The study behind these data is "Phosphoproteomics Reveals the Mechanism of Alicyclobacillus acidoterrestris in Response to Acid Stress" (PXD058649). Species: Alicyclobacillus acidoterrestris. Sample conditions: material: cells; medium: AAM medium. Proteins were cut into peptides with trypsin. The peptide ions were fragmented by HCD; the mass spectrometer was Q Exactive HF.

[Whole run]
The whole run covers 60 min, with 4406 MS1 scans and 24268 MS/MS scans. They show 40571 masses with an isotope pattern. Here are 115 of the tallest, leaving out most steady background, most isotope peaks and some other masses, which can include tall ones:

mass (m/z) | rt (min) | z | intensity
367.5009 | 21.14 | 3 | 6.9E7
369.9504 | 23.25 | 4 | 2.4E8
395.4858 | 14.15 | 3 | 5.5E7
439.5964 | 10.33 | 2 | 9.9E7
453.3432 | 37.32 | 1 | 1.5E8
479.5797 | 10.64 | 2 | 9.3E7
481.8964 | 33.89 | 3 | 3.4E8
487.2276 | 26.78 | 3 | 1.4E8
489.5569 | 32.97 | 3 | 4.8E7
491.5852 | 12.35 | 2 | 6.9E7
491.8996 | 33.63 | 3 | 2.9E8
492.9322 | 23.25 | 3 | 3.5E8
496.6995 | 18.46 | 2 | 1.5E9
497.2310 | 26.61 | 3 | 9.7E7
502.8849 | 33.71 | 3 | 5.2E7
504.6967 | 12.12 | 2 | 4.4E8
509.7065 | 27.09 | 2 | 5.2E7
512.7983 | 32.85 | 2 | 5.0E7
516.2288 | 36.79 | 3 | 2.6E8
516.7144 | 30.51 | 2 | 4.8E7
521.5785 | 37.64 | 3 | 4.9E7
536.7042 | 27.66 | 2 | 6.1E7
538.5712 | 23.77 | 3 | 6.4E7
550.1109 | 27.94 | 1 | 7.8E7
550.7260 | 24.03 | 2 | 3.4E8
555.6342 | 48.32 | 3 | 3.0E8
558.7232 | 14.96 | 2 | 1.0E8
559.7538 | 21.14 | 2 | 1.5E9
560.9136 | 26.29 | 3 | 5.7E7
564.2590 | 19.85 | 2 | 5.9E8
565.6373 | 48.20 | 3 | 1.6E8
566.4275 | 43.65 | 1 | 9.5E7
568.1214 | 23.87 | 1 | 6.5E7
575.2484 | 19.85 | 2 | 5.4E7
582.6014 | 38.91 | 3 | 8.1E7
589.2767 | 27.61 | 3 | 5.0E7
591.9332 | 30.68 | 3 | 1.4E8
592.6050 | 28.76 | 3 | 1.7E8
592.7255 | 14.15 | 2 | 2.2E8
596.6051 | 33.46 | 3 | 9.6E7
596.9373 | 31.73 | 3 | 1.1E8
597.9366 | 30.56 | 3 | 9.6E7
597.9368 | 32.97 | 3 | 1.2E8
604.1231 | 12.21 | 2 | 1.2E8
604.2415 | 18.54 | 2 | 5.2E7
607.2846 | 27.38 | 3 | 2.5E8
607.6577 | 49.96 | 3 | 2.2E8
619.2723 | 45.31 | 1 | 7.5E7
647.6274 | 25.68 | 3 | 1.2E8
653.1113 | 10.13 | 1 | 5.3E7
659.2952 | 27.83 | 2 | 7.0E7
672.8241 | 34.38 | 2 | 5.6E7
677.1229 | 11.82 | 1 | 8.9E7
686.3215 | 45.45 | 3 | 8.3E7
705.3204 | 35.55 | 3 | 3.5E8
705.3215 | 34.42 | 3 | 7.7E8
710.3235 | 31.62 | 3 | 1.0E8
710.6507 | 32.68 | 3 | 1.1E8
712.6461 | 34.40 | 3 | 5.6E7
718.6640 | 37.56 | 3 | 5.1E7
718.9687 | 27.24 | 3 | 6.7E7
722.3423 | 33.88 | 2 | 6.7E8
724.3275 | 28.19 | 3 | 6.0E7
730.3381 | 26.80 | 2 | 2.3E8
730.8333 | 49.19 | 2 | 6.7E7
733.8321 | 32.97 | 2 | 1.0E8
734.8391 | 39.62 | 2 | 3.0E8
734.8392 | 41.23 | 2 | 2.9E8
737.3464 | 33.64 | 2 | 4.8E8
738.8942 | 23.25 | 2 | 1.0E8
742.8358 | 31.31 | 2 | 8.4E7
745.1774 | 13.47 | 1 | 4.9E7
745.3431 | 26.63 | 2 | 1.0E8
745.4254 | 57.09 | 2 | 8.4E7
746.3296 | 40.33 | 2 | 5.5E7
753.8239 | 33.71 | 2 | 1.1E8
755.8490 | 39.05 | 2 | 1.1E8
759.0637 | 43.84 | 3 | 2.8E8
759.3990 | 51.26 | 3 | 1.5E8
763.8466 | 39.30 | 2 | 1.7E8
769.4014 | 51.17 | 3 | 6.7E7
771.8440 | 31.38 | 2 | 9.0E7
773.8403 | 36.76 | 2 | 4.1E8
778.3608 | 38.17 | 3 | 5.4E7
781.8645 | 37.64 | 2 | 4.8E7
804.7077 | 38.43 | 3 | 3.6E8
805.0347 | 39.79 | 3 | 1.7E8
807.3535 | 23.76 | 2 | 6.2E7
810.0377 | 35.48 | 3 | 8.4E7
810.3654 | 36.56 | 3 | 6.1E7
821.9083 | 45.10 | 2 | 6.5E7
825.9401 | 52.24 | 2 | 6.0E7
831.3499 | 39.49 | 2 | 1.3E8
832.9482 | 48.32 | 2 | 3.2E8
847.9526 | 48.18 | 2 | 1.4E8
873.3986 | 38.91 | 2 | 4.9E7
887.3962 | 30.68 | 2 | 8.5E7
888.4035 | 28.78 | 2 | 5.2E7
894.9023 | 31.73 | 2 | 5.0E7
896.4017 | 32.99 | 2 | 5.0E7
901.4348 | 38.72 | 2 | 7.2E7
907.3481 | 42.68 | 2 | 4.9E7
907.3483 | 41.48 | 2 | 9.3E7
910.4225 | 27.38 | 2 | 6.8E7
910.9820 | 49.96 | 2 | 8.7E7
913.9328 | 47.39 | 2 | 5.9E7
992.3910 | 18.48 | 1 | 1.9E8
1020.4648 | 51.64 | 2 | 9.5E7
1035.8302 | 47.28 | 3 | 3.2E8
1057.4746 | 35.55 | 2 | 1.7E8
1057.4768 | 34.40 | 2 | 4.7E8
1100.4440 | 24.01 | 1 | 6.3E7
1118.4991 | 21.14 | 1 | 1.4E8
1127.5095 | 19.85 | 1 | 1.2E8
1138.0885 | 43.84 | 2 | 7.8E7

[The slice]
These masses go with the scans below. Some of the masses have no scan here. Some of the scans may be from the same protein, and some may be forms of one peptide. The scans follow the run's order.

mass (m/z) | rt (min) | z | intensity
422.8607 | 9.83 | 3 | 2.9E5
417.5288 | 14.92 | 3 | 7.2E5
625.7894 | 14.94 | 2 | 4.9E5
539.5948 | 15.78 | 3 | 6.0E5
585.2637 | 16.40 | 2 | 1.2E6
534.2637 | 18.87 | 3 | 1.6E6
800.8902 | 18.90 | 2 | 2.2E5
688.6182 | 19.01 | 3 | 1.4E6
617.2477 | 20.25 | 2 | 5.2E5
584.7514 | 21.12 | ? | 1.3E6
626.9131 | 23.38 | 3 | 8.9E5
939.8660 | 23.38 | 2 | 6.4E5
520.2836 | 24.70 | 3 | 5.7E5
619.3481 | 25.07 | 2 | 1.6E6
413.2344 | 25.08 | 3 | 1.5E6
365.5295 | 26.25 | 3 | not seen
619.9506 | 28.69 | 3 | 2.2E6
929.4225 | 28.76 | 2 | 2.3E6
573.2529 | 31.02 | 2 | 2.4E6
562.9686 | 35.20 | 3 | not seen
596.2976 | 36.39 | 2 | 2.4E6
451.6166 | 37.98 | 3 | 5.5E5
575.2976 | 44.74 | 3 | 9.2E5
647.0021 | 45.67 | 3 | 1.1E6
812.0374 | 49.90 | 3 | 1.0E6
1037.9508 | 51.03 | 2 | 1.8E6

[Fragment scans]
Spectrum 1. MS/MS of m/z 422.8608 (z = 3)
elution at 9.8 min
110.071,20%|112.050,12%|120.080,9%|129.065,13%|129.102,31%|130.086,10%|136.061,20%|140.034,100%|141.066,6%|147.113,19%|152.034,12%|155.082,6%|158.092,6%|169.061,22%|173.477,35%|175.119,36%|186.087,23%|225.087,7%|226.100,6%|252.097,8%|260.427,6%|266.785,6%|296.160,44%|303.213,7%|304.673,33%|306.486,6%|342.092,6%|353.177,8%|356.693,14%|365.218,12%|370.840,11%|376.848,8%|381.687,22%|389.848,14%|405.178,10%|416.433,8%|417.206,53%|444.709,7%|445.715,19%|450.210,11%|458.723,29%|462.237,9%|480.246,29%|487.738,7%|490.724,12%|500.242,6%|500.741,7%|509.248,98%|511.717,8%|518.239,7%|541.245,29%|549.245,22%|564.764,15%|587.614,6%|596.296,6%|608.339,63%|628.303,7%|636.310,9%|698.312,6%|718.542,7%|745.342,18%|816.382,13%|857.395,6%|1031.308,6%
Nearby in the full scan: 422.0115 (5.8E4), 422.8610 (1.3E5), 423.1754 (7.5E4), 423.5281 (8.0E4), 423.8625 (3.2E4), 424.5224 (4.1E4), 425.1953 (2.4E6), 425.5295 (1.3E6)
Leading candidate: GQTM(+15.99)AGRMGGER
Estimated confidence: very strong, 99%
Alternative assignments: none in contention
Ions assigned: 158.092 is a2; 169.061 is b2-NH3; 175.119 is y1; 186.087 is b2; 353.177 is y6²⁺; 381.687 is y7²⁺; 417.206 is y8²⁺; 458.723 is y9-CH4SO²⁺; 490.724 is y9²⁺; 509.248 is y10-CH4SO²⁺; 541.245 is y10²⁺; 549.245 is y5; 745.342 is y7-NH3; 816.382 is y8-NH3

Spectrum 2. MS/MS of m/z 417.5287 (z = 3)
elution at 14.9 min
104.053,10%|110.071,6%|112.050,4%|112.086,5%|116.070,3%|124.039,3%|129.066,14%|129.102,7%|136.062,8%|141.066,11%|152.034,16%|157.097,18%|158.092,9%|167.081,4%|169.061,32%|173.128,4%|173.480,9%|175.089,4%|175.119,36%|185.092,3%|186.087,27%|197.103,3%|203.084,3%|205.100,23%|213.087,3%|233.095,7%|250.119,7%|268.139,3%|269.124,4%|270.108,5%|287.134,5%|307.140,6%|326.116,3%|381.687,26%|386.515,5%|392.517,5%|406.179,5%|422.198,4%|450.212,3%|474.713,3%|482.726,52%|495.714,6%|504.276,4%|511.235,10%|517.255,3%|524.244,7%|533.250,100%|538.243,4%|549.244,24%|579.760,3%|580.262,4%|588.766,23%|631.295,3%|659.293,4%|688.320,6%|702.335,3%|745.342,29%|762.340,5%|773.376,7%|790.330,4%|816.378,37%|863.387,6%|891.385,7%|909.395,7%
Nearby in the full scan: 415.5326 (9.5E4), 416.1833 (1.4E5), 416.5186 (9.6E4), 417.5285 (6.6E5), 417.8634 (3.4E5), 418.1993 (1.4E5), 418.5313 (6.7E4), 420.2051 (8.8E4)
Compared with scan 1, this peptide measures about 16.00 Da lighter. Shared peaks include scan 1's b2, y1, y5 and y7²⁺. Moved by the same mass, divided by the ion's charge: scan 1's y9²⁺ to 482.726, y10²⁺ to 533.250.
Leading candidate: GQTMAGRMGGER
Estimated confidence: strong, 90%
Alternative assignments: none in contention
Ions assigned: 104.053 is imm(M); 112.086 is imm(R-NH3); 129.066 is internal AG; 158.092 is a2; 169.061 is b2-NH3; 175.089 is internal MA-CO; 175.119 is y1; 186.087 is b2; 203.084 is internal MA; 205.100 is internal TM-CO; 233.095 is internal TM; 269.124 is b3-H2O; 270.108 is b3-NH3; 287.134 is b3; 381.687 is y7²⁺; 482.726 is y9²⁺; 524.244 is y10-H2O²⁺; 533.250 is y10²⁺; 549.244 is y5; 588.766 is y11-NH3²⁺; 688.320 is y6-NH3; 702.335 is b7; 745.342 is y7-NH3; 816.378 is y8-NH3

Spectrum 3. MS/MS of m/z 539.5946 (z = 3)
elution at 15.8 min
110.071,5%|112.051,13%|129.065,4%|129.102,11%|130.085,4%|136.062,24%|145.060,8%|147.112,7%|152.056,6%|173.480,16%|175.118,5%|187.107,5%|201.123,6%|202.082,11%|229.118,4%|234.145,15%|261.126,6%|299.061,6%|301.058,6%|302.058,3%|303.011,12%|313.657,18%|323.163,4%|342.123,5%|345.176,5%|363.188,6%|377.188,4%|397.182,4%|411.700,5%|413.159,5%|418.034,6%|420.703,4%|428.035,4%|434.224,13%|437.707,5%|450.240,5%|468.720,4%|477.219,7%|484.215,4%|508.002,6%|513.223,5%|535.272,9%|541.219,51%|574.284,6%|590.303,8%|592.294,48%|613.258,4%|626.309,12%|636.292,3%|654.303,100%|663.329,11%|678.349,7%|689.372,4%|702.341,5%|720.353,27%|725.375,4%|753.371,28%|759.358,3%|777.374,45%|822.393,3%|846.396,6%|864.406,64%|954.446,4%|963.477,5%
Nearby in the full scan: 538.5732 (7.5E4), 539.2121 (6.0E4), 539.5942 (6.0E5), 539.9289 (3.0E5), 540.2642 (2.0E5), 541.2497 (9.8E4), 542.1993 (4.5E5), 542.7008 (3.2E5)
Leading candidate: M(+15.99)GHAGAIVSGGAGTAESK
Estimated confidence: strong, 95%
Alternative assignments: none in contention
Ions assigned: 110.071 is imm(H); 129.065 is internal AG; 129.102 is y1-H2O; 130.085 is y1-NH3; 145.060 is internal SG; 147.112 is y1; 187.107 is internal VS; 202.082 is internal SGG; 234.145 is y2; 323.163 is y7-H2O²⁺; 342.123 is b3; 345.176 is y3-H2O; 363.188 is y3; 377.188 is b8²⁺; 411.700 is b9-H2O²⁺; 413.159 is b4; 420.703 is b9²⁺; 434.224 is y4; 468.720 is b11-H2O²⁺; 477.219 is b6-CH4SO; 513.223 is a6; 535.272 is y5; 541.219 is b6; 574.284 is y6-H2O; 590.303 is b7-CH4SO; 592.294 is y6; 626.309 is a7; 636.292 is b7-H2O; 654.303 is b7; 663.329 is y7; 689.372 is b8-CH4SO; 702.341 is y8-H2O; 720.353 is y8; 725.375 is a8; 753.371 is b8; 759.358 is y9-H2O; 777.374 is y9; 822.393 is b9-H2O; 846.396 is y10-H2O; 864.406 is y10; 954.446 is b11; 963.477 is y11

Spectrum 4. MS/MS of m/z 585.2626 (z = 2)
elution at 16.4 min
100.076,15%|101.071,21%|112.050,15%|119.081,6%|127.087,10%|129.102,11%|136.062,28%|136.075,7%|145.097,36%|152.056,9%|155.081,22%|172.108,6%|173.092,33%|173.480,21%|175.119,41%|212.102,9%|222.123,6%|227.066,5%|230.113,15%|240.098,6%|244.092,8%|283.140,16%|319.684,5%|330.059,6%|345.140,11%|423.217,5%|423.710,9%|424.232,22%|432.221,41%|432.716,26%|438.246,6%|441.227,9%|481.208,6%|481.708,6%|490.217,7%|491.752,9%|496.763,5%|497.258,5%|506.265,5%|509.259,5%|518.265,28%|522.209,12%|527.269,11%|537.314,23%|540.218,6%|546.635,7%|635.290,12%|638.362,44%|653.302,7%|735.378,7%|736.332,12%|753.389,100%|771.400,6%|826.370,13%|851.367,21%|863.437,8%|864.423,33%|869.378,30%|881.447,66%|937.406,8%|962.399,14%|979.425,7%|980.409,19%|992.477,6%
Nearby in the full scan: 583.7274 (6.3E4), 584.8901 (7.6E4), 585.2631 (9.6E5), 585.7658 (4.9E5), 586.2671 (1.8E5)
Leading candidate: GKDTDM(+15.99)MVEK
Estimated confidence: weak, 45%
Alternative assignments: GKDTDMM(+15.99)VEK (very weak, 10%)
Ions assigned (first sequence): 129.102 is y1-H2O; 283.140 is b3-H2O; 506.265 is y4; 635.290 is y5-H2O; 653.302 is y5; 851.367 is y7-H2O; 869.378 is y7

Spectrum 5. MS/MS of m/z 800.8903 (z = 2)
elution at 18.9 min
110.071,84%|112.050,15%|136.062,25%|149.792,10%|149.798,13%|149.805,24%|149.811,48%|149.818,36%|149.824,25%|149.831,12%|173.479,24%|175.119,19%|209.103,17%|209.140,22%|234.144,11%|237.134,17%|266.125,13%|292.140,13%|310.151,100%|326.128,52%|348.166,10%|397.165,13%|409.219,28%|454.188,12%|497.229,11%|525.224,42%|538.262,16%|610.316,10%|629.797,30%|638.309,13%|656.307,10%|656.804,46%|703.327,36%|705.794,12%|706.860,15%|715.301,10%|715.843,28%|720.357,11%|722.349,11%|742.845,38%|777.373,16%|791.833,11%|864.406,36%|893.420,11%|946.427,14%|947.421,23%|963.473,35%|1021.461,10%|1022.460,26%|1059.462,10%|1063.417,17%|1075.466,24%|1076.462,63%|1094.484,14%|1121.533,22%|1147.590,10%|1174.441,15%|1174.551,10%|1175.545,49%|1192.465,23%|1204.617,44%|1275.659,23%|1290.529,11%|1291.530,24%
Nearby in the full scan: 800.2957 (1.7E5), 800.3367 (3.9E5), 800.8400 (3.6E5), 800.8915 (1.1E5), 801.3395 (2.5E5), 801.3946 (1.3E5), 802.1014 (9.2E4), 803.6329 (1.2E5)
Against scan 3, the neutral mass is about 16.00 Da lighter. Recurring here: that scan's y2, y8, y9, y10 and y11. Shifted by that mass: that scan's b3 to 326.128, b4 to 397.165, b6 to 525.224, b7 to 638.309.
Leading candidate: MGHAGAIVSGGAGTAESK
Estimated confidence: very strong, 99%
Alternative assignments: none in contention
Ions assigned: 110.071 is imm(H); 234.144 is y2; 266.125 is internal GHA; 326.128 is b3; 397.165 is b4; 454.188 is b5; 497.229 is a6; 525.224 is b6; 610.316 is a7; 638.309 is b7; 703.327 is y8-NH3; 706.860 is y16²⁺; 720.357 is y8; 777.373 is y9; 864.406 is y10; 963.473 is y11; 1147.590 is y13; 1204.617 is y14; 1275.659 is y15

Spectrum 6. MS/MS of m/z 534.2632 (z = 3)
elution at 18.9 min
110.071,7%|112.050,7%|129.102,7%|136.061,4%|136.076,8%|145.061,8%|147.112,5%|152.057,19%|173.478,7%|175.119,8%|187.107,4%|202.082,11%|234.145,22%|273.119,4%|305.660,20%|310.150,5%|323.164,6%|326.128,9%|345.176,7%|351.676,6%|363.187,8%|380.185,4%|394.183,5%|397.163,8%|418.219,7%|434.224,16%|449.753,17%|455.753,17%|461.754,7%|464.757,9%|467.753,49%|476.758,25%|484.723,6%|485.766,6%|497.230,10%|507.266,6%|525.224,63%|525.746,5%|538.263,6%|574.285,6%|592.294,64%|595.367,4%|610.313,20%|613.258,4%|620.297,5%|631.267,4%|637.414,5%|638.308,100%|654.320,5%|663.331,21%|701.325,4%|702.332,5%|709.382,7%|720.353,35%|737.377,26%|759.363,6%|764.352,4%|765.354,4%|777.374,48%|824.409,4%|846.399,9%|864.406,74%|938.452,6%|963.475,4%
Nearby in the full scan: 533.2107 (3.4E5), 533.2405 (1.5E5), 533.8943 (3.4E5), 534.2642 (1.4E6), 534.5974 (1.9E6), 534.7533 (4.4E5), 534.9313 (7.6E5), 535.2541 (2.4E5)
Same neutral mass as scan 5, in a different charge state and at about the same time. Shared peaks include scan 5's b4, b6, b7, y2, y8, y9, y10 and y11.
Leading candidate: MGHAGAIVSGGAGTAESK
Estimated confidence: very strong, 99%
Alternative assignments: none in contention
Ions assigned: 110.071 is imm(H); 129.102 is y1-H2O; 145.061 is internal SG; 147.112 is y1; 187.107 is internal VS; 202.082 is internal SGG; 234.145 is y2; 273.119 is internal SGGA; 323.164 is y7-H2O²⁺; 326.128 is b3; 345.176 is y3-H2O; 351.676 is y8-H2O²⁺; 363.187 is y3; 380.185 is y9-H2O²⁺; 397.163 is b4; 434.224 is y4; 497.230 is a6; 525.224 is b6; 574.285 is y6-H2O; 592.294 is y6; 610.313 is a7; 620.297 is b7-H2O; 638.308 is b7; 663.331 is y7; 709.382 is a8; 720.353 is y8; 737.377 is b8; 759.363 is y9-H2O; 777.374 is y9; 824.409 is b9; 846.399 is y10-H2O; 864.406 is y10; 938.452 is b11; 963.475 is y11

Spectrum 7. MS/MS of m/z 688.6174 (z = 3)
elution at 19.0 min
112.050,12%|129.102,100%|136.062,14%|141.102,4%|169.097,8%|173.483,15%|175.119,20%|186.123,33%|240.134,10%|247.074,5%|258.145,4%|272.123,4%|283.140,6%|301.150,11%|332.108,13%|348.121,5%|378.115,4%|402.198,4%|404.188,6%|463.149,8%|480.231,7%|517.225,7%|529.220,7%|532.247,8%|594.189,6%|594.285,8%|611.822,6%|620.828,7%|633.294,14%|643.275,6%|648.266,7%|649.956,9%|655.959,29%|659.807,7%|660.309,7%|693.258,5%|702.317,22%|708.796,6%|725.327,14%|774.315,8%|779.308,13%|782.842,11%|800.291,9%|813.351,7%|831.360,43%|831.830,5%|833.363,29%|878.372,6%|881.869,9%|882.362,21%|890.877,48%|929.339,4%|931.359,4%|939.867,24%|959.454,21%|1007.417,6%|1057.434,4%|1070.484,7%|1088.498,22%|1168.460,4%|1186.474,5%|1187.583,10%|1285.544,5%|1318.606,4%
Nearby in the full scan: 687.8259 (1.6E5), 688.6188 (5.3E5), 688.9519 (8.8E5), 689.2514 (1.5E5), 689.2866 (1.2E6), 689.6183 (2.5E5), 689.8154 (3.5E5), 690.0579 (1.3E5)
Leading candidate: GKDTDMMVEKES(+79.97)TQNDR
Estimated confidence: strong, 95%
Alternative assignments: none in contention
Ions assigned: 169.097 is b2-NH3; 175.119 is y1; 186.123 is b2; 240.134 is internal EK-H2O; 247.074 is internal DM; 258.145 is internal EK; 283.140 is b3-H2O; 301.150 is b3; 332.108 is internal DTD; 348.121 is internal TDM; 378.115 is internal DMM; 402.198 is b4; 404.188 is y3; 463.149 is internal DTDM; 480.231 is y8-H3PO4²⁺; 517.225 is b5; 529.220 is y8²⁺; 532.247 is y4; 594.285 is y10-H3PO4²⁺; 633.294 is y5; 643.275 is y10²⁺; 648.266 is b6; 655.959 is precursor-H3PO4³⁺; 659.807 is y11-H3PO4²⁺; 660.309 is y11-H3PO4²⁺+i; 702.317 is y6-H3PO4; 708.796 is y11²⁺; 725.327 is y12-H3PO4²⁺; 774.315 is y12²⁺; 779.308 is b7; 782.842 is y13-H3PO4²⁺; 800.291 is y6; 831.360 is y7-H3PO4; 831.830 is y13²⁺; 833.363 is y14-H3PO4²⁺; 878.372 is b8; 890.877 is y15-H3PO4²⁺; 929.339 is y7; 931.359 is y15-NH3²⁺; 939.867 is y15²⁺; 959.454 is y8-H3PO4; 1007.417 is b9; 1057.434 is y8; 1088.498 is y9-H3PO4; 1168.460 is y9-H2O; 1186.474 is y9; 1285.544 is y10; 1318.606 is y11-H3PO4

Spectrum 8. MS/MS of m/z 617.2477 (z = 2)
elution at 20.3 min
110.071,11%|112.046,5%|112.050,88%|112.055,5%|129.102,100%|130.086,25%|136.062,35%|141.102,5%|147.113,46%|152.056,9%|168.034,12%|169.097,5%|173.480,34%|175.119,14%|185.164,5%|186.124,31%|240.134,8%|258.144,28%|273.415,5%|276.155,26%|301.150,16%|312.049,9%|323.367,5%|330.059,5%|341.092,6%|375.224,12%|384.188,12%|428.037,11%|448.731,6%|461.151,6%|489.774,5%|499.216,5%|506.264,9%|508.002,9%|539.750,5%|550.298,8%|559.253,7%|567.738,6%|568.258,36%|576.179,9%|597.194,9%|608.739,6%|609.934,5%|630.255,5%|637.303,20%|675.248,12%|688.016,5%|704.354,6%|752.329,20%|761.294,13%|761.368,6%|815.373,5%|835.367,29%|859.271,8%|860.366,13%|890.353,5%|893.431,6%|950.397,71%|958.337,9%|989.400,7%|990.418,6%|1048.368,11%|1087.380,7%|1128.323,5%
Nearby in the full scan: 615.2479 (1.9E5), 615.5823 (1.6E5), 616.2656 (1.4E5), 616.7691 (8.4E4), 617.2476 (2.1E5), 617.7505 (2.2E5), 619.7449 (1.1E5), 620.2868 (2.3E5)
Leading candidate: GKDT(+79.97)DMMVEK
Estimated confidence: very strong, 99%
Alternative assignments: none in contention
Ions assigned: 129.102 is y1-H2O; 130.086 is y1-NH3; 147.113 is y1; 169.097 is b2-NH3; 186.124 is b2; 258.144 is y2-H2O; 276.155 is y2; 301.150 is b3; 375.224 is y3; 384.188 is b4-H3PO4; 499.216 is b5-H3PO4; 506.264 is y4; 539.750 is y9-H3PO4²⁺; 568.258 is precursor-H3PO4²⁺; 597.194 is b5; 608.739 is precursor-NH3²⁺; 630.255 is b6-H3PO4; 637.303 is y5; 752.329 is y6; 761.294 is b7-H3PO4; 835.367 is y7-H3PO4; 859.271 is b7; 860.366 is b8-H3PO4; 950.397 is y8-H3PO4; 958.337 is b8; 989.400 is b9-H3PO4; 1048.368 is y8; 1087.380 is b9

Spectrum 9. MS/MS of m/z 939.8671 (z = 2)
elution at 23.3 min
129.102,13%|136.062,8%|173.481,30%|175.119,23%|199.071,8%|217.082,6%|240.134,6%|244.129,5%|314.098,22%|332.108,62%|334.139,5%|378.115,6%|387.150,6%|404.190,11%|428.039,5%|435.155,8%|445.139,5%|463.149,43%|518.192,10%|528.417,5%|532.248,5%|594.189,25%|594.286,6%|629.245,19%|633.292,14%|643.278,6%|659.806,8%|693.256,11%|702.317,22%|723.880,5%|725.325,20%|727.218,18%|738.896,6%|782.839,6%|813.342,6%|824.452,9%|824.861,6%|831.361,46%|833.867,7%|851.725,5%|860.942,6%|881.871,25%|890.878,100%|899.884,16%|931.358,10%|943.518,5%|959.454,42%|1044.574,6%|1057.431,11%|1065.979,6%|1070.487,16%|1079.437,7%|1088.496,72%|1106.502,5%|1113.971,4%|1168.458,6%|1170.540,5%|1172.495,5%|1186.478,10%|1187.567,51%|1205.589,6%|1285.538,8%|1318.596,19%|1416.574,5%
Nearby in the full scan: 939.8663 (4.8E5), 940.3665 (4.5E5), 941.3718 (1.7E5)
Against scan 7, this peptide measures about 185.11 Da lighter. The peaks in common include that scan's y1, y3, y4, y5, y8, y9, y10 and y10²⁺. Shifted by that mass: scan 7's b4 to 217.082 (b2 here), b5 to 332.108 (b3 here), b6 to 463.149 (b4 here), b7 to 594.189 (b5 here), b8 to 693.256 (b6 here).
Leading candidate: DTDMMVEKES(+79.97)TQNDR
Estimated confidence: strong, 95%
Alternative assignments: none in contention
Ions assigned: 175.119 is y1; 199.071 is b2-H2O; 217.082 is b2; 314.098 is b3-H2O; 332.108 is b3; 378.115 is internal DMM; 404.190 is y3; 435.155 is a4; 445.139 is b4-H2O; 463.149 is b4; 532.248 is y4; 594.189 is b5; 594.286 is y10-H3PO4²⁺; 633.292 is y5; 643.278 is y10²⁺; 659.806 is y11-H3PO4²⁺; 693.256 is b6; 702.317 is y6-H3PO4; 725.325 is y12-H3PO4²⁺; 782.839 is y13-H3PO4²⁺; 831.361 is y7-H3PO4; 890.878 is precursor-H3PO4²⁺; 931.358 is precursor-NH3²⁺; 959.454 is y8-H3PO4; 1057.431 is y8; 1079.437 is b9; 1088.496 is y9-H3PO4; 1168.458 is y9-H2O; 1186.478 is y9; 1187.567 is y10-H3PO4; 1285.538 is y10; 1318.596 is y11-H3PO4; 1416.574 is y11

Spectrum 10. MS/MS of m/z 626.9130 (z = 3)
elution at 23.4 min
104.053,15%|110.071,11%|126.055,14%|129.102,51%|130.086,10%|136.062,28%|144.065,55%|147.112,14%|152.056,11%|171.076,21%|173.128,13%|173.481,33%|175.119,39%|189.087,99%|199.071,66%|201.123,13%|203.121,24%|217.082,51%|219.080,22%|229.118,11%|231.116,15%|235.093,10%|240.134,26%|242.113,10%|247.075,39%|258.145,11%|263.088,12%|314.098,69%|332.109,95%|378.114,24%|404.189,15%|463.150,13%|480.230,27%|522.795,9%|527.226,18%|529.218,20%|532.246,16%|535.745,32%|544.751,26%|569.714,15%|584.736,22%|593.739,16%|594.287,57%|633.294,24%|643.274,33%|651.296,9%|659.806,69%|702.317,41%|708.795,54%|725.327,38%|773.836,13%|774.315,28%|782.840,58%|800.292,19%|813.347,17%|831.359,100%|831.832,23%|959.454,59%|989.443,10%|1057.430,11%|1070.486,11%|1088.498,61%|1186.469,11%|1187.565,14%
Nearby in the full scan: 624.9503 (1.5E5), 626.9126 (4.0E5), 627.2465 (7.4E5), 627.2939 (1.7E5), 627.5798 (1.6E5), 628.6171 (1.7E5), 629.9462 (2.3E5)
Same neutral mass as scan 9, in a different charge state and at about the same time. The peaks in common include that scan's b4, y1, y3, y4, y5, y8, y9 and y10²⁺.
Leading candidate: DTDMMVEKES(+79.97)TQNDR
Estimated confidence: strong, 95%
Alternative assignments: none in contention
Ions assigned: 104.053 is imm(M); 175.119 is y1; 189.087 is a2; 199.071 is b2-H2O; 201.123 is internal VE-CO; 203.121 is internal MV-CO; 217.082 is b2; 219.080 is internal DM-CO; 229.118 is internal VE; 231.116 is internal MV; 235.093 is internal MM-CO; 240.134 is internal EK-H2O; 247.075 is internal DM; 258.145 is internal EK; 263.088 is internal MM; 314.098 is b3-H2O; 332.109 is b3; 378.114 is internal DMM; 404.189 is y3; 463.150 is b4; 480.230 is y8-H3PO4²⁺; 529.218 is y8²⁺; 532.246 is y4; 544.751 is y9-H3PO4²⁺; 584.736 is y9-H2O²⁺; 593.739 is y9²⁺; 594.287 is y10-H3PO4²⁺; 633.294 is y5; 643.274 is y10²⁺; 659.806 is y11-H3PO4²⁺; 702.317 is y6-H3PO4; 708.795 is y11²⁺; 725.327 is y12-H3PO4²⁺; 774.315 is y12²⁺; 782.840 is y13-H3PO4²⁺; 800.292 is y6; 831.359 is y7-H3PO4; 831.832 is y13²⁺; 959.454 is y8-H3PO4; 1057.430 is y8; 1088.498 is y9-H3PO4; 1186.469 is y9; 1187.565 is y10-H3PO4

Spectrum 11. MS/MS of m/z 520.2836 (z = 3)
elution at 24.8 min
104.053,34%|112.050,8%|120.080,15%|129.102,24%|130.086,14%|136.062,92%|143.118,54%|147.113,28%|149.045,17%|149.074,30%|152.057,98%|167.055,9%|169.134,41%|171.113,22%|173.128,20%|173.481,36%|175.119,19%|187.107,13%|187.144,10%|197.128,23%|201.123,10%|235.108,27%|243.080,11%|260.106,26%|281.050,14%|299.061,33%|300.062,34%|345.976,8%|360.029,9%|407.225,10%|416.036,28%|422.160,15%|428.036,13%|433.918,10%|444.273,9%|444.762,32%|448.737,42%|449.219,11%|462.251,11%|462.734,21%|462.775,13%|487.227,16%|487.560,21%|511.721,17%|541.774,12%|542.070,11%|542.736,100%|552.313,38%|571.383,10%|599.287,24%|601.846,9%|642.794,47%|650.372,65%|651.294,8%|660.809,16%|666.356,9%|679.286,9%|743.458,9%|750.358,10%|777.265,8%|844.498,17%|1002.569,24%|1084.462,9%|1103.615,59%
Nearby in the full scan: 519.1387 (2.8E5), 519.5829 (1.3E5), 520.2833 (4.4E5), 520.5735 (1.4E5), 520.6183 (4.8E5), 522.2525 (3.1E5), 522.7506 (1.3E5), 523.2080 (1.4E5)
Leading candidate: MQPVTGTTNVNRLK
Estimated confidence: very strong, 99%
Alternative assignments: none in contention
Ions assigned: 104.053 is imm(M); 129.102 is y1-H2O; 130.086 is y1-NH3; 147.113 is y1; 243.080 is b2-NH3; 260.106 is b2; 433.918 is y12³⁺; 552.313 is y10²⁺; 601.846 is y11²⁺; 650.372 is y12²⁺; 743.458 is y6; 844.498 is y7; 1002.569 is y9; 1103.615 is y10

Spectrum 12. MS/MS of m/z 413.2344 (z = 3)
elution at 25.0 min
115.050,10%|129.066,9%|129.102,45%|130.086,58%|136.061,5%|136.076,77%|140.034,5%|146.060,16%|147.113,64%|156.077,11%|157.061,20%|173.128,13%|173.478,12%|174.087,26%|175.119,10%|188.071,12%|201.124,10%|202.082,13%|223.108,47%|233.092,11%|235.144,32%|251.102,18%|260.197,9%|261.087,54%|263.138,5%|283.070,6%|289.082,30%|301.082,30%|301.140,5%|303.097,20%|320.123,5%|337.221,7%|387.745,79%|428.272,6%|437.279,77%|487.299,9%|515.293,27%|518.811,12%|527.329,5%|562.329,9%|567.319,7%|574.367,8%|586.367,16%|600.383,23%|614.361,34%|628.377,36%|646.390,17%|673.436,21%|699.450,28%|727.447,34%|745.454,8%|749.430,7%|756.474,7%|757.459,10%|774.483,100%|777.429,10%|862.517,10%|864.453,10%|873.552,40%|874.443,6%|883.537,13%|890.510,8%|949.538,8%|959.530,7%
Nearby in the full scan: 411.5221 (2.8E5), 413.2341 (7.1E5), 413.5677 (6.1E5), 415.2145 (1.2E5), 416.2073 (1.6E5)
Leading candidate: NSYVTVRSAIK
Estimated confidence: very strong, 99%
Alternative assignments: none in contention
Ions assigned: 129.102 is y1-H2O; 130.086 is y1-NH3; 136.076 is imm(Y); 147.113 is y1; 174.087 is a2; 201.124 is y4-NH3²⁺; 202.082 is b2; 223.108 is internal SY-CO; 233.092 is internal SY-H2O; 235.144 is internal YV-CO; 251.102 is internal SY; 260.197 is y2; 263.138 is internal YV; 337.221 is y6²⁺; 387.745 is y7²⁺; 428.272 is y8-H2O²⁺; 437.279 is y8²⁺; 518.811 is y9²⁺; 562.329 is y10²⁺; 574.367 is y5; 673.436 is y6; 756.474 is y7-H2O; 757.459 is y7-NH3; 774.483 is y7; 873.552 is y8

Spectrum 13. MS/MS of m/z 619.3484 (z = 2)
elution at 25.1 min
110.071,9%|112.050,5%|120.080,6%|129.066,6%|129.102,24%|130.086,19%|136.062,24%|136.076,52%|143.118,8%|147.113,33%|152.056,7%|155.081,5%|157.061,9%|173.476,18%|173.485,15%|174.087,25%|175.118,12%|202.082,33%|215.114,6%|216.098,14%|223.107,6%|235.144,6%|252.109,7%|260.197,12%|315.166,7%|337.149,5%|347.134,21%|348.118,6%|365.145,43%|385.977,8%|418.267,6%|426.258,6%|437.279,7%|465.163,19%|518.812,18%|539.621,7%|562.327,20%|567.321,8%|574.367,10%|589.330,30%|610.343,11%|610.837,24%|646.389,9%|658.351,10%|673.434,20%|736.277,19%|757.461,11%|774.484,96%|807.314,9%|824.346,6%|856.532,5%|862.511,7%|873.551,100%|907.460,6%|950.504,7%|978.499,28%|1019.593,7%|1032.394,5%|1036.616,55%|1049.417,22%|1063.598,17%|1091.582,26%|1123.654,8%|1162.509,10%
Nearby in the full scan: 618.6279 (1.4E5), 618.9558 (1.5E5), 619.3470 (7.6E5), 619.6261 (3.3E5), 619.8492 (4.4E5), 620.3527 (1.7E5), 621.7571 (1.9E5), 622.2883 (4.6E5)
Same neutral mass as scan 12, at another charge and at about the same time. Recurring here: that scan's y2, y5, y6, y7, y8, y8²⁺, y9²⁺ and y10²⁺.
Leading candidate: NSYVTVRSAIK
Estimated confidence: very strong, 99%
Alternative assignments: none in contention
Ions assigned: 129.102 is y1-H2O; 130.086 is y1-NH3; 136.076 is imm(Y); 147.113 is y1; 174.087 is a2; 202.082 is b2; 260.197 is y2; 337.149 is a3; 347.134 is b3-H2O; 348.118 is b3-NH3; 365.145 is b3; 418.267 is y4; 437.279 is y8²⁺; 518.812 is y9²⁺; 562.327 is y10²⁺; 574.367 is y5; 610.343 is precursor-H2O²⁺; 610.837 is precursor-NH3²⁺; 673.434 is y6; 757.461 is y7-NH3; 774.484 is y7; 856.532 is y8-NH3; 873.551 is y8; 907.460 is b8; 950.504 is a9; 978.499 is b9; 1019.593 is y9-NH3; 1036.616 is y9; 1091.582 is b10; 1123.654 is y10

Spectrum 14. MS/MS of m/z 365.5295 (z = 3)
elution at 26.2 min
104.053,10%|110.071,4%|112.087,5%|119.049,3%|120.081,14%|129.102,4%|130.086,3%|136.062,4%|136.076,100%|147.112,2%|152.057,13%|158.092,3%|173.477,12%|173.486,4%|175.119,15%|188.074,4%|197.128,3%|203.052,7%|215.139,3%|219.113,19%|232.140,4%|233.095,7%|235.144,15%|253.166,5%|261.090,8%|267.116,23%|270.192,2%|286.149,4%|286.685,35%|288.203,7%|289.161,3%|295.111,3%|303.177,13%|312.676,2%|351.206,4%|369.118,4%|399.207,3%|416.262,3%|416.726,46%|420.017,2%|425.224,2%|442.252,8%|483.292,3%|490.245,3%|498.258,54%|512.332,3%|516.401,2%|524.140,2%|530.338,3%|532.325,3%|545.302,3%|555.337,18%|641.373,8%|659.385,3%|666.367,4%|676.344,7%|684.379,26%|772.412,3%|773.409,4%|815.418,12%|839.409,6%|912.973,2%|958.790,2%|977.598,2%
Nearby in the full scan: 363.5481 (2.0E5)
Leading candidate: VYMELRAGR
Estimated confidence: very strong, 98%
Alternative assignments: none in contention
Ions assigned: 104.053 is imm(M); 112.087 is imm(R-NH3); 136.076 is imm(Y); 158.092 is y1-NH3; 175.119 is y1; 232.140 is y2; 233.095 is internal ME-CO; 235.144 is a2; 261.090 is internal ME; 267.116 is internal YM-CO; 270.192 is internal LR; 286.149 is y3-NH3; 286.685 is y5²⁺; 295.111 is internal YM; 303.177 is y3; 351.206 is y6²⁺; 416.726 is y7²⁺; 442.252 is y4-NH3; 498.258 is y8²⁺; 555.337 is y5-NH3; 684.379 is y6-NH3; 815.418 is y7-NH3

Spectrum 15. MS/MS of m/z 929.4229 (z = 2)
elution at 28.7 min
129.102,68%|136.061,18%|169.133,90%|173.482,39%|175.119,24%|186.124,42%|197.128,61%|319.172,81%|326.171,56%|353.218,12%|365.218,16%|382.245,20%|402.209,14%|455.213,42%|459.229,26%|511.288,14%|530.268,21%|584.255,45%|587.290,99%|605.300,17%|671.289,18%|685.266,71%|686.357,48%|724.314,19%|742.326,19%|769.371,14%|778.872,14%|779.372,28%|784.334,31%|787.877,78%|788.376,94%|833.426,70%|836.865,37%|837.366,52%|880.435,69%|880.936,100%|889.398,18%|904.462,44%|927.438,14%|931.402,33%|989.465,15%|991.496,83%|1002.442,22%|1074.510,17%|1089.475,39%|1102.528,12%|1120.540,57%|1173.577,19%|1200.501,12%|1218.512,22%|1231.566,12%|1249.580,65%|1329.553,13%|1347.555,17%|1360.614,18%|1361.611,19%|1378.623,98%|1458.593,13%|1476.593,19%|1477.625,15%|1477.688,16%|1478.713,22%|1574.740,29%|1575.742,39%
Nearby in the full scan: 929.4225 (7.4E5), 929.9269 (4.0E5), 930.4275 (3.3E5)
Leading candidate: GKPVEEESAFVGAGT(+79.97)GSR
Estimated confidence: strong, 85%
Alternative assignments: GKPVEEESAFVGAGTGS(+79.97)R (very weak, 15%)
Ions assigned (first sequence): 169.133 is internal PV-CO; 175.119 is y1; 186.124 is b2; 197.128 is internal PV; 319.172 is y3; 326.171 is internal PVE; 365.218 is b4-NH3; 382.245 is b4; 402.209 is y4-H3PO4; 455.213 is b9-H2O²⁺; 459.229 is y5-H3PO4; 511.288 is b5; 530.268 is y6-H3PO4; 584.255 is internal PVEEE; 587.290 is b11²⁺; 671.289 is internal PVEEES; 685.266 is y7; 686.357 is y8-H3PO4; 769.371 is b7; 784.334 is y8; 787.877 is y16-H3PO4²⁺; 788.376 is y16-H3PO4²⁺+i; 833.426 is y9-H3PO4; 836.865 is y16²⁺; 837.366 is y16²⁺+i; 880.435 is precursor-H3PO4²⁺; 880.936 is precursor-H3PO4²⁺+i; 904.462 is y10-H3PO4; 927.438 is b9; 931.402 is y9; 991.496 is y11-H3PO4; 1002.442 is y10; 1074.510 is b10; 1089.475 is y11; 1120.540 is y12-H3PO4; 1173.577 is b11; 1200.501 is y12-H2O; 1218.512 is y12; 1249.580 is y13-H3PO4; 1329.553 is y13-H2O; 1347.555 is y13; 1378.623 is y14-H3PO4; 1458.593 is y14-H2O; 1476.593 is y14; 1477.688 is y15-H3PO4; 1574.740 is y16-H3PO4; 1575.742 is y16-H3PO4+i

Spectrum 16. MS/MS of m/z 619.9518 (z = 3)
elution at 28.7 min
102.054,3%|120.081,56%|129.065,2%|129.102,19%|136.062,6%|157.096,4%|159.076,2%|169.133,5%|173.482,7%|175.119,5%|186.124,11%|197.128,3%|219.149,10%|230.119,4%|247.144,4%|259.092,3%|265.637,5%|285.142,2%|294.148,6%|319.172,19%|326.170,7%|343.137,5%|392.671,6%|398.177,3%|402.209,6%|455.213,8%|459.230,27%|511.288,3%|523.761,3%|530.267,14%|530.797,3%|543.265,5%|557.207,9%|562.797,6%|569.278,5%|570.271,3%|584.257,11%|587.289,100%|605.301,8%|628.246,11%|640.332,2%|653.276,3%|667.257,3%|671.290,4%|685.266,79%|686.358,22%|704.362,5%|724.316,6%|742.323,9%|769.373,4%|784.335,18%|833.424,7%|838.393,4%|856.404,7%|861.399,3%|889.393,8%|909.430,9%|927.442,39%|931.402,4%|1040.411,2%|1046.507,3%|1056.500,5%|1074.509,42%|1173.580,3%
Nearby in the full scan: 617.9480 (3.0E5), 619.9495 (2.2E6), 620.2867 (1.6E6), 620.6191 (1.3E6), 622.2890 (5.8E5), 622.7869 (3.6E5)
Same neutral mass as scan 15, at another charge and at about the same time. Recurring here: scan 15's b10, b11, b11²⁺, y1, y3, y7, y8 and y9.
Leading candidate: GKPVEEESAFVGAGT(+79.97)GSR
Estimated confidence: strong, 95%
Alternative assignments: none in contention
Ions assigned: 102.054 is imm(E); 120.081 is imm(F); 129.065 is internal GA; 129.102 is internal VG-CO; 157.096 is internal VG; 159.076 is internal SA; 169.133 is internal PV-CO; 175.119 is y1; 186.124 is b2; 197.128 is internal PV; 230.119 is y5-H3PO4²⁺; 247.144 is b5-H2O²⁺; 259.092 is internal EE; 265.637 is y6-H3PO4²⁺; 294.148 is y7-H3PO4²⁺; 319.172 is y3; 326.170 is internal PVE; 343.137 is y7²⁺; 392.671 is y8²⁺; 402.209 is y4-H3PO4; 455.213 is internal PVEE; 459.230 is y5-H3PO4; 511.288 is b5; 530.267 is y6-H3PO4; 557.207 is y5; 584.257 is internal PVEEE; 587.289 is b11²⁺; 628.246 is y6; 640.332 is b6; 667.257 is y7-H2O; 671.290 is internal PVEEES; 685.266 is y7; 686.358 is y8-H3PO4; 769.373 is b7; 784.335 is y8; 833.424 is y9-H3PO4; 838.393 is b8-H2O; 856.404 is b8; 909.430 is b9-H2O; 927.442 is b9; 931.402 is y9; 1056.500 is b10-H2O; 1074.509 is b10; 1173.580 is b11

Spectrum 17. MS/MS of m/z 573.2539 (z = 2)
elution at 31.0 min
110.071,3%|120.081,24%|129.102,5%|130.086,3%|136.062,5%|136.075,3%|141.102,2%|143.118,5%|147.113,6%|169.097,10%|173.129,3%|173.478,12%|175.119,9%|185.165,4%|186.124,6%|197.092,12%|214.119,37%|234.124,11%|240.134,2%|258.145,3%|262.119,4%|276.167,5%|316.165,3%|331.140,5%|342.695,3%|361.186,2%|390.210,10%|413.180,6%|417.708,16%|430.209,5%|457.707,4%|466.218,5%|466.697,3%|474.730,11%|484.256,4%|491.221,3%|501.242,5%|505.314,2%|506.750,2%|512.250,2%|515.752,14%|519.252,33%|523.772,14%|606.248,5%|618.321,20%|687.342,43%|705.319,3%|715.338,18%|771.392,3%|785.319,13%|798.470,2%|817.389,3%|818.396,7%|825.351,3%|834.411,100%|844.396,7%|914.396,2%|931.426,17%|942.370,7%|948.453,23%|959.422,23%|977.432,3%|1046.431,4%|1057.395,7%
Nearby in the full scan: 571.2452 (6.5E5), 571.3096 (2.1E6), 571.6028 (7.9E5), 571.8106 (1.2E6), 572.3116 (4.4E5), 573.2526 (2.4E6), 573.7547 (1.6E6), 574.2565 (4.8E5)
Leading candidate: VNFS(+79.97)VENTR
Estimated confidence: very strong, 99%
Alternative assignments: none in contention
Ions assigned: 120.081 is imm(F); 175.119 is y1; 186.124 is a2; 197.092 is b2-NH3; 214.119 is b2; 234.124 is internal NF-CO; 262.119 is internal NF; 276.167 is y2; 361.186 is b3; 390.210 is y3; 417.708 is y7-H3PO4²⁺; 430.209 is b4-H3PO4; 466.697 is y7²⁺; 474.730 is y8-H3PO4²⁺; 501.242 is y4-H2O; 519.252 is y4; 618.321 is y5; 687.342 is y6-H3PO4; 785.319 is y6; 834.411 is y7-H3PO4; 948.453 is y8-H3PO4; 1046.431 is y8

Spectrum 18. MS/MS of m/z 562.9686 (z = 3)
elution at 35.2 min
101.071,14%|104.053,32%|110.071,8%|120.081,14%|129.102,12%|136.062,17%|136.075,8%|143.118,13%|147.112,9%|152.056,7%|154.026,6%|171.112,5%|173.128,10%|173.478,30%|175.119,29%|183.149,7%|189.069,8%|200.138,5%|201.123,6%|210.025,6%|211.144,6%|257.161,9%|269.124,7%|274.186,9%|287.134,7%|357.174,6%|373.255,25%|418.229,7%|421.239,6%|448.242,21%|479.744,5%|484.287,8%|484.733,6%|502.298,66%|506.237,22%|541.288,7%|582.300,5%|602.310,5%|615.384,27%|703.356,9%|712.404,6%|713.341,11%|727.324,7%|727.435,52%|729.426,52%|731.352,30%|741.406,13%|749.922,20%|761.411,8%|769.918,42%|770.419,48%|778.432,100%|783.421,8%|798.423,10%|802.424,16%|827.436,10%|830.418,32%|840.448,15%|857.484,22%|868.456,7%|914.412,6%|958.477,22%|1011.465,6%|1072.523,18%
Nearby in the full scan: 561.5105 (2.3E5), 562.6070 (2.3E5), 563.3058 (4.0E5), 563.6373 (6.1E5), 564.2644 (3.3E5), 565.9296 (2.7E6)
Leading candidate: MGGERVTVQNLEVVR
Estimated confidence: very strong, 99%
Alternative assignments: none in contention
Ions assigned: 101.071 is imm(Q); 104.053 is imm(M); 173.128 is internal VT-CO; 175.119 is y1; 189.069 is b2; 201.123 is internal VT; 257.161 is y2-NH3; 274.186 is y2; 357.174 is b7-H2O²⁺; 373.255 is y3; 479.744 is b9²⁺; 484.287 is y4-H2O; 502.298 is y4; 615.384 is y5; 703.356 is a7; 712.404 is y6-NH3; 713.341 is b7-H2O; 729.426 is y6; 731.352 is b7; 741.406 is y13-NH3²⁺; 749.922 is y13²⁺; 769.918 is y14-NH3²⁺; 770.419 is y14-NH3²⁺+i; 778.432 is y14²⁺; 802.424 is a8; 830.418 is b8; 857.484 is y7; 958.477 is b9; 1072.523 is b10

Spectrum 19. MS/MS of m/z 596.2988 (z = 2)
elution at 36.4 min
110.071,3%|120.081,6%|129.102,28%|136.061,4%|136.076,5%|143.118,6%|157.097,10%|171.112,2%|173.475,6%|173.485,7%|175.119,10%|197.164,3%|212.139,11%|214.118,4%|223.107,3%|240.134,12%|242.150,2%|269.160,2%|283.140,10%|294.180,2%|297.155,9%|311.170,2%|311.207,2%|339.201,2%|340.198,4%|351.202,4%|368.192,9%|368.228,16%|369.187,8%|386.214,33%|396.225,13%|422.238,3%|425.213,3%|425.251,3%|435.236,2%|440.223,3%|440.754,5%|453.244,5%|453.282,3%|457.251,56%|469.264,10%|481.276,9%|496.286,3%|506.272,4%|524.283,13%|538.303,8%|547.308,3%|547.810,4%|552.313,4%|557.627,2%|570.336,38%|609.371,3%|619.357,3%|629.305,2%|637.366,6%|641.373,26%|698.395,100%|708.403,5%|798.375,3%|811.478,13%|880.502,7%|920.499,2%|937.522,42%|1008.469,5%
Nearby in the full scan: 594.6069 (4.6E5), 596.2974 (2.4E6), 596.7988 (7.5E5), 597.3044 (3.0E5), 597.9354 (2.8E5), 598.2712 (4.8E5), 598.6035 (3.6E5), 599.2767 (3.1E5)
Leading candidate: GVGS(+79.97)LGAIAPNR
Estimated confidence: very strong, 99%
Alternative assignments: none in contention
Ions assigned: 129.102 is a2; 143.118 is internal LG-CO; 157.097 is b2; 171.112 is internal LG; 175.119 is y1; 214.118 is b3; 242.150 is internal LGA; 283.140 is b4-H3PO4; 369.187 is y3-NH3; 386.214 is y3; 396.225 is b5-H3PO4; 440.223 is y4-NH3; 440.754 is y9-H3PO4²⁺; 453.244 is b6-H3PO4; 457.251 is y4; 469.264 is y10-H3PO4²⁺; 524.283 is b7-H3PO4; 547.308 is precursor-H3PO4²⁺; 547.810 is precursor-H3PO4²⁺+i; 570.336 is y5; 637.366 is b8-H3PO4; 641.373 is y6; 698.395 is y7; 708.403 is b9-H3PO4; 811.478 is y8; 880.502 is y9-H3PO4; 937.522 is y10-H3PO4

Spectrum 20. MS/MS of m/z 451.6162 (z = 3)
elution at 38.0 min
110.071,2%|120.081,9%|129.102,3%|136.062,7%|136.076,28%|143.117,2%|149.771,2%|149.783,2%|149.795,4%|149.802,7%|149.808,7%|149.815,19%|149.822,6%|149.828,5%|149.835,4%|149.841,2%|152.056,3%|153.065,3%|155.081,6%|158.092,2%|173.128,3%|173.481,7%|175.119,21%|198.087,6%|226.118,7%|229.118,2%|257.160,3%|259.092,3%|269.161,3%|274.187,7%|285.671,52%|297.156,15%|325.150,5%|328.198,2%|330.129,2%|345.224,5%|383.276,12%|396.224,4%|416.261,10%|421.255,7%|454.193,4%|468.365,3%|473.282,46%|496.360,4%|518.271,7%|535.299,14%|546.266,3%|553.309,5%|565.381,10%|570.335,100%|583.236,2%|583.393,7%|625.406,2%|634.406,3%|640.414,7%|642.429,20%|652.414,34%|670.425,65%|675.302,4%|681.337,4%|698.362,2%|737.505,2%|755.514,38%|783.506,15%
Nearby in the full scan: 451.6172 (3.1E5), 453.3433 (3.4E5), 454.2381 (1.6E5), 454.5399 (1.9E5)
Leading candidate: RILLSSIPGAAVR
Estimated confidence: very strong, 99%
Alternative assignments: none in contention
Ions assigned: 155.081 is internal PG; 158.092 is y1-NH3; 175.119 is y1; 226.118 is internal PGA; 257.160 is y2-NH3; 274.187 is y2; 285.671 is y6²⁺; 297.156 is internal PGAA; 328.198 is y3-NH3; 345.224 is y3; 383.276 is b3; 396.224 is internal PGAAV; 416.261 is y4; 468.365 is a4; 473.282 is y5; 496.360 is b4; 553.309 is y6-NH3; 565.381 is b5-H2O; 570.335 is y6; 583.393 is b5; 642.429 is a6; 652.414 is b6-H2O; 670.425 is b6; 755.514 is a7; 783.506 is b7

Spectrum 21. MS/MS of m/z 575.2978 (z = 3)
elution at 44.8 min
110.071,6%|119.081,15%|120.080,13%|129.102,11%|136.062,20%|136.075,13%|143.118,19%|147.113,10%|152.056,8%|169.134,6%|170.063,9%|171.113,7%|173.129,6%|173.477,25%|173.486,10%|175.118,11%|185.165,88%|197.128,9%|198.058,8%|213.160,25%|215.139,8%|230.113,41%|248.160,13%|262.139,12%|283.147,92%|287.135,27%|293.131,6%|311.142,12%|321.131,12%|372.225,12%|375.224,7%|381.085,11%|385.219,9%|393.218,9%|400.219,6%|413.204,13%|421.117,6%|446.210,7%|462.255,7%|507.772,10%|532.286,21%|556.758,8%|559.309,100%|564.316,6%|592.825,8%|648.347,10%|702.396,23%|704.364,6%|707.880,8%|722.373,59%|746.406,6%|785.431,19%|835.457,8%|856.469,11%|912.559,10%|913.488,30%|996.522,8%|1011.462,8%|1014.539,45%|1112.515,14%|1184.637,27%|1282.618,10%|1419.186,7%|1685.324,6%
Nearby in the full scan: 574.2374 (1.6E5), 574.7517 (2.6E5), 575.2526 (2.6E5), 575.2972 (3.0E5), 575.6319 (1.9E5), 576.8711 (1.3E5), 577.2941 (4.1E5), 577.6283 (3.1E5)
Leading candidate: VITQGITGAT(+79.97)GLFHTK
Estimated confidence: very strong, 99%
Alternative assignments: none in contention
Ions assigned: 110.071 is imm(H); 120.080 is imm(F); 129.102 is y1-H2O; 147.113 is y1; 185.165 is a2; 213.160 is b2; 230.113 is internal TGA; 248.160 is y2; 287.135 is internal TQG; 385.219 is y3; 393.218 is y7-H3PO4²⁺; 400.219 is internal ITQG; 507.772 is y10-H3PO4²⁺; 532.286 is y4; 556.758 is y10²⁺; 564.316 is y11-H3PO4²⁺; 592.825 is y12-H3PO4²⁺; 702.396 is y6; 785.431 is y7-H3PO4; 856.469 is y8-H3PO4; 913.488 is y9-H3PO4; 1011.462 is y9; 1014.539 is y10-H3PO4; 1112.515 is y10; 1184.637 is y12-H3PO4; 1282.618 is y12

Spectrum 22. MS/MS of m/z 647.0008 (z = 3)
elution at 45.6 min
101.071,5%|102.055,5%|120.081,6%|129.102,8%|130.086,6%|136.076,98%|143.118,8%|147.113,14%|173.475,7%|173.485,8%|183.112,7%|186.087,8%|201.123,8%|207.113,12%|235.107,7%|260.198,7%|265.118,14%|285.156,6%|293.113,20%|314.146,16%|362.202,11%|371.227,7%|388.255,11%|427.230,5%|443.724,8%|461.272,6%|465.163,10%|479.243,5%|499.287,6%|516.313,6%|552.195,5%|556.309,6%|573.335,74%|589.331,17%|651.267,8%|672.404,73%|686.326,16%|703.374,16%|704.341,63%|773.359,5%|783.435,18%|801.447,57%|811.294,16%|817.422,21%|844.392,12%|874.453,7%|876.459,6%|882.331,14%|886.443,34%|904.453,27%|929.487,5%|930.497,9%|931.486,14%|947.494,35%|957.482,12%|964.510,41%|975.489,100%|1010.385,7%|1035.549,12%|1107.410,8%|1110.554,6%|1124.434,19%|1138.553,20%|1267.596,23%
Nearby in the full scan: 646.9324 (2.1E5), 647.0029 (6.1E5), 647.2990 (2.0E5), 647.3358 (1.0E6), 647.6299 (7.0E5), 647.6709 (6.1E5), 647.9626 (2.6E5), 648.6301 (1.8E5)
Leading candidate: EFRGVDLSAYEVGQQLK
Estimated confidence: very strong, 99%
Alternative assignments: none in contention
Ions assigned: 101.071 is imm(Q); 102.055 is a1; 120.081 is imm(F); 129.102 is y1-H2O; 130.086 is y1-NH3; 136.076 is imm(Y); 147.113 is y1; 183.112 is internal LS-H2O; 186.087 is internal GQ; 201.123 is internal LS; 207.113 is internal AY-CO; 235.107 is internal AY; 260.198 is y2; 265.118 is internal YE-CO; 285.156 is internal VGQ; 293.113 is internal YE; 314.146 is internal GQQ; 371.227 is y3-NH3; 388.255 is y3; 427.230 is internal GQQL; 443.724 is b8-H2O²⁺; 479.243 is b9-H2O²⁺; 499.287 is y4-NH3; 516.313 is y4; 556.309 is y5-NH3; 573.335 is y5; 672.404 is y6; 686.326 is b6-H2O; 704.341 is b6; 783.435 is y7-H2O; 801.447 is y7; 817.422 is b7; 876.459 is a8; 886.443 is b8-H2O; 904.453 is b8; 947.494 is a9; 957.482 is b9-H2O; 964.510 is y8; 975.489 is b9; 1035.549 is y9; 1110.554 is a10; 1138.553 is b10; 1267.596 is b11

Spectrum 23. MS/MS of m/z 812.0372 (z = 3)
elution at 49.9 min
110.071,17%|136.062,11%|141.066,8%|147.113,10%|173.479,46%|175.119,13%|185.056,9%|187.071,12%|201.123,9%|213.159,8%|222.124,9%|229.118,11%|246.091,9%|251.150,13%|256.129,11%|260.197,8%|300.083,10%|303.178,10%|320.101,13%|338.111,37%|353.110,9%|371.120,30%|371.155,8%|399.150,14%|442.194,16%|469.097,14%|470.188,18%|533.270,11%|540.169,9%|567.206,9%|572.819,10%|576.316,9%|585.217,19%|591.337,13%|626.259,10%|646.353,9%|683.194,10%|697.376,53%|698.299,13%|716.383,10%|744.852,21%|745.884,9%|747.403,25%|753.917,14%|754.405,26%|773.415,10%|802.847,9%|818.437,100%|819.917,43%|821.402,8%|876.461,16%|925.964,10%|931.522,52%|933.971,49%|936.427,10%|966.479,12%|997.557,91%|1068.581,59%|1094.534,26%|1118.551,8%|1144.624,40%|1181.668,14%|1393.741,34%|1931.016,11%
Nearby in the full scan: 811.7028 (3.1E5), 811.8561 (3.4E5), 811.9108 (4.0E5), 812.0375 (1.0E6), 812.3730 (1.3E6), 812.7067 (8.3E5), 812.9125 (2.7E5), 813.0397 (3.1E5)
Leading candidate: ADS(+79.97)DVDIMNPDLHIATLTEGAR
Estimated confidence: very strong, 99%
Alternative assignments: none in contention
Ions assigned: 110.071 is imm(H); 175.119 is y1; 187.071 is b2; 201.123 is internal DI-CO; 229.118 is internal DI; 246.091 is internal MN; 251.150 is internal LH; 303.178 is y3; 371.120 is b4-H3PO4; 469.097 is b4; 470.188 is b5-H3PO4; 533.270 is y5; 576.316 is internal PDLHI; 585.217 is b6-H3PO4; 591.337 is y11²⁺; 646.353 is y6; 683.194 is b6; 697.376 is y13²⁺; 698.299 is b7-H3PO4; 745.884 is y14-NH3²⁺; 747.403 is y7; 754.405 is y14²⁺; 818.437 is y8; 819.917 is y15²⁺; 876.461 is y16²⁺; 931.522 is y9; 933.971 is y17²⁺; 1068.581 is y10; 1181.668 is y11; 1393.741 is y13

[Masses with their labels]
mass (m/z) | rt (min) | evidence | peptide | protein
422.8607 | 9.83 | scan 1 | GQTM(+15.99)AGRMGGER | rplC
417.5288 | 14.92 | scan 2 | GQTMAGRMGGER | rplC
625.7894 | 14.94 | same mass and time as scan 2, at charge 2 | GQTMAGRMGGER | rplC
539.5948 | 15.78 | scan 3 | M(+15.99)GHAGAIVSGGAGTAESK | sucD
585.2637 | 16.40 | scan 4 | GKDTDM(+15.99)MVEK (only a guess) | rpoA, if the peptide is right
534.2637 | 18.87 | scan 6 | MGHAGAIVSGGAGTAESK | sucD
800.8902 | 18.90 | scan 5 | MGHAGAIVSGGAGTAESK | sucD
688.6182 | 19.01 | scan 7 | GKDTDMMVEKES(+79.97)TQNDR | rpoA
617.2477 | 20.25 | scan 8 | GKDT(+79.97)DMMVEK | rpoA
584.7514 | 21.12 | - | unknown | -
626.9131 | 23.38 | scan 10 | DTDMMVEKES(+79.97)TQNDR | rpoA
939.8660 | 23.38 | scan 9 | DTDMMVEKES(+79.97)TQNDR | rpoA
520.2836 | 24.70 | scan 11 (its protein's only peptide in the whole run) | MQPVTGTTNVNRLK | Aldo/keto reductase (T0D632) (rests on one peptide)
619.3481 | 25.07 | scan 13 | NSYVTVRSAIK | rplC
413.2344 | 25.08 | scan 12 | NSYVTVRSAIK | rplC
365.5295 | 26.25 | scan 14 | VYMELRAGR | rpoA
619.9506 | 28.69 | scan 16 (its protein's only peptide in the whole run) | GKPVEEESAFVGAGT(+79.97)GSR | COX15/CtaA family protein (T0CZV8) (rests on one peptide)
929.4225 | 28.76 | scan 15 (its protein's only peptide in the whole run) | GKPVEEESAFVGAGT(+79.97)GSR (site uncertain) | COX15/CtaA family protein (T0CZV8) (rests on one peptide)
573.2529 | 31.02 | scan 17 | VNFS(+79.97)VENTR | rpoA
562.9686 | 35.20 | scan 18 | MGGERVTVQNLEVVR | rplC
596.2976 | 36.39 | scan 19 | GVGS(+79.97)LGAIAPNR | rplC
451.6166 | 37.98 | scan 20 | RILLSSIPGAAVR | rpoA
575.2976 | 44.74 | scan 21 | VITQGITGAT(+79.97)GLFHTK | sucD
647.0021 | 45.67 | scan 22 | EFRGVDLSAYEVGQQLK | rplC
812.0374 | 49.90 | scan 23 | ADS(+79.97)DVDIMNPDLHIATLTEGAR | rpoA
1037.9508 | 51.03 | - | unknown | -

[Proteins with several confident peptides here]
- Scans 1, 2, 12, 13, 18, 19 and 22: 5 peptides of Large ribosomal subunit protein uL3 (rplC, T0D820). These scans cover residues 81-97, 141-152, 156-177 and 196-206 of its 209 residues.
- Scans 3, 5, 6 and 21: 2 peptides of Succinate--CoA ligase [ADP-forming] subunit alpha (sucD, T0C0Z3). These scans cover residues 11-26 and 245-262 of its 304 residues.
- Scans 7, 8, 9, 10, 14, 17, 20 and 23: 7 peptides of DNA-directed RNA polymerase subunit alpha (rpoA, T0D886). These scans cover residues 40-52, 112-142, 174-182 and 229-245 of its 312 residues. Scan 4 may belong here too.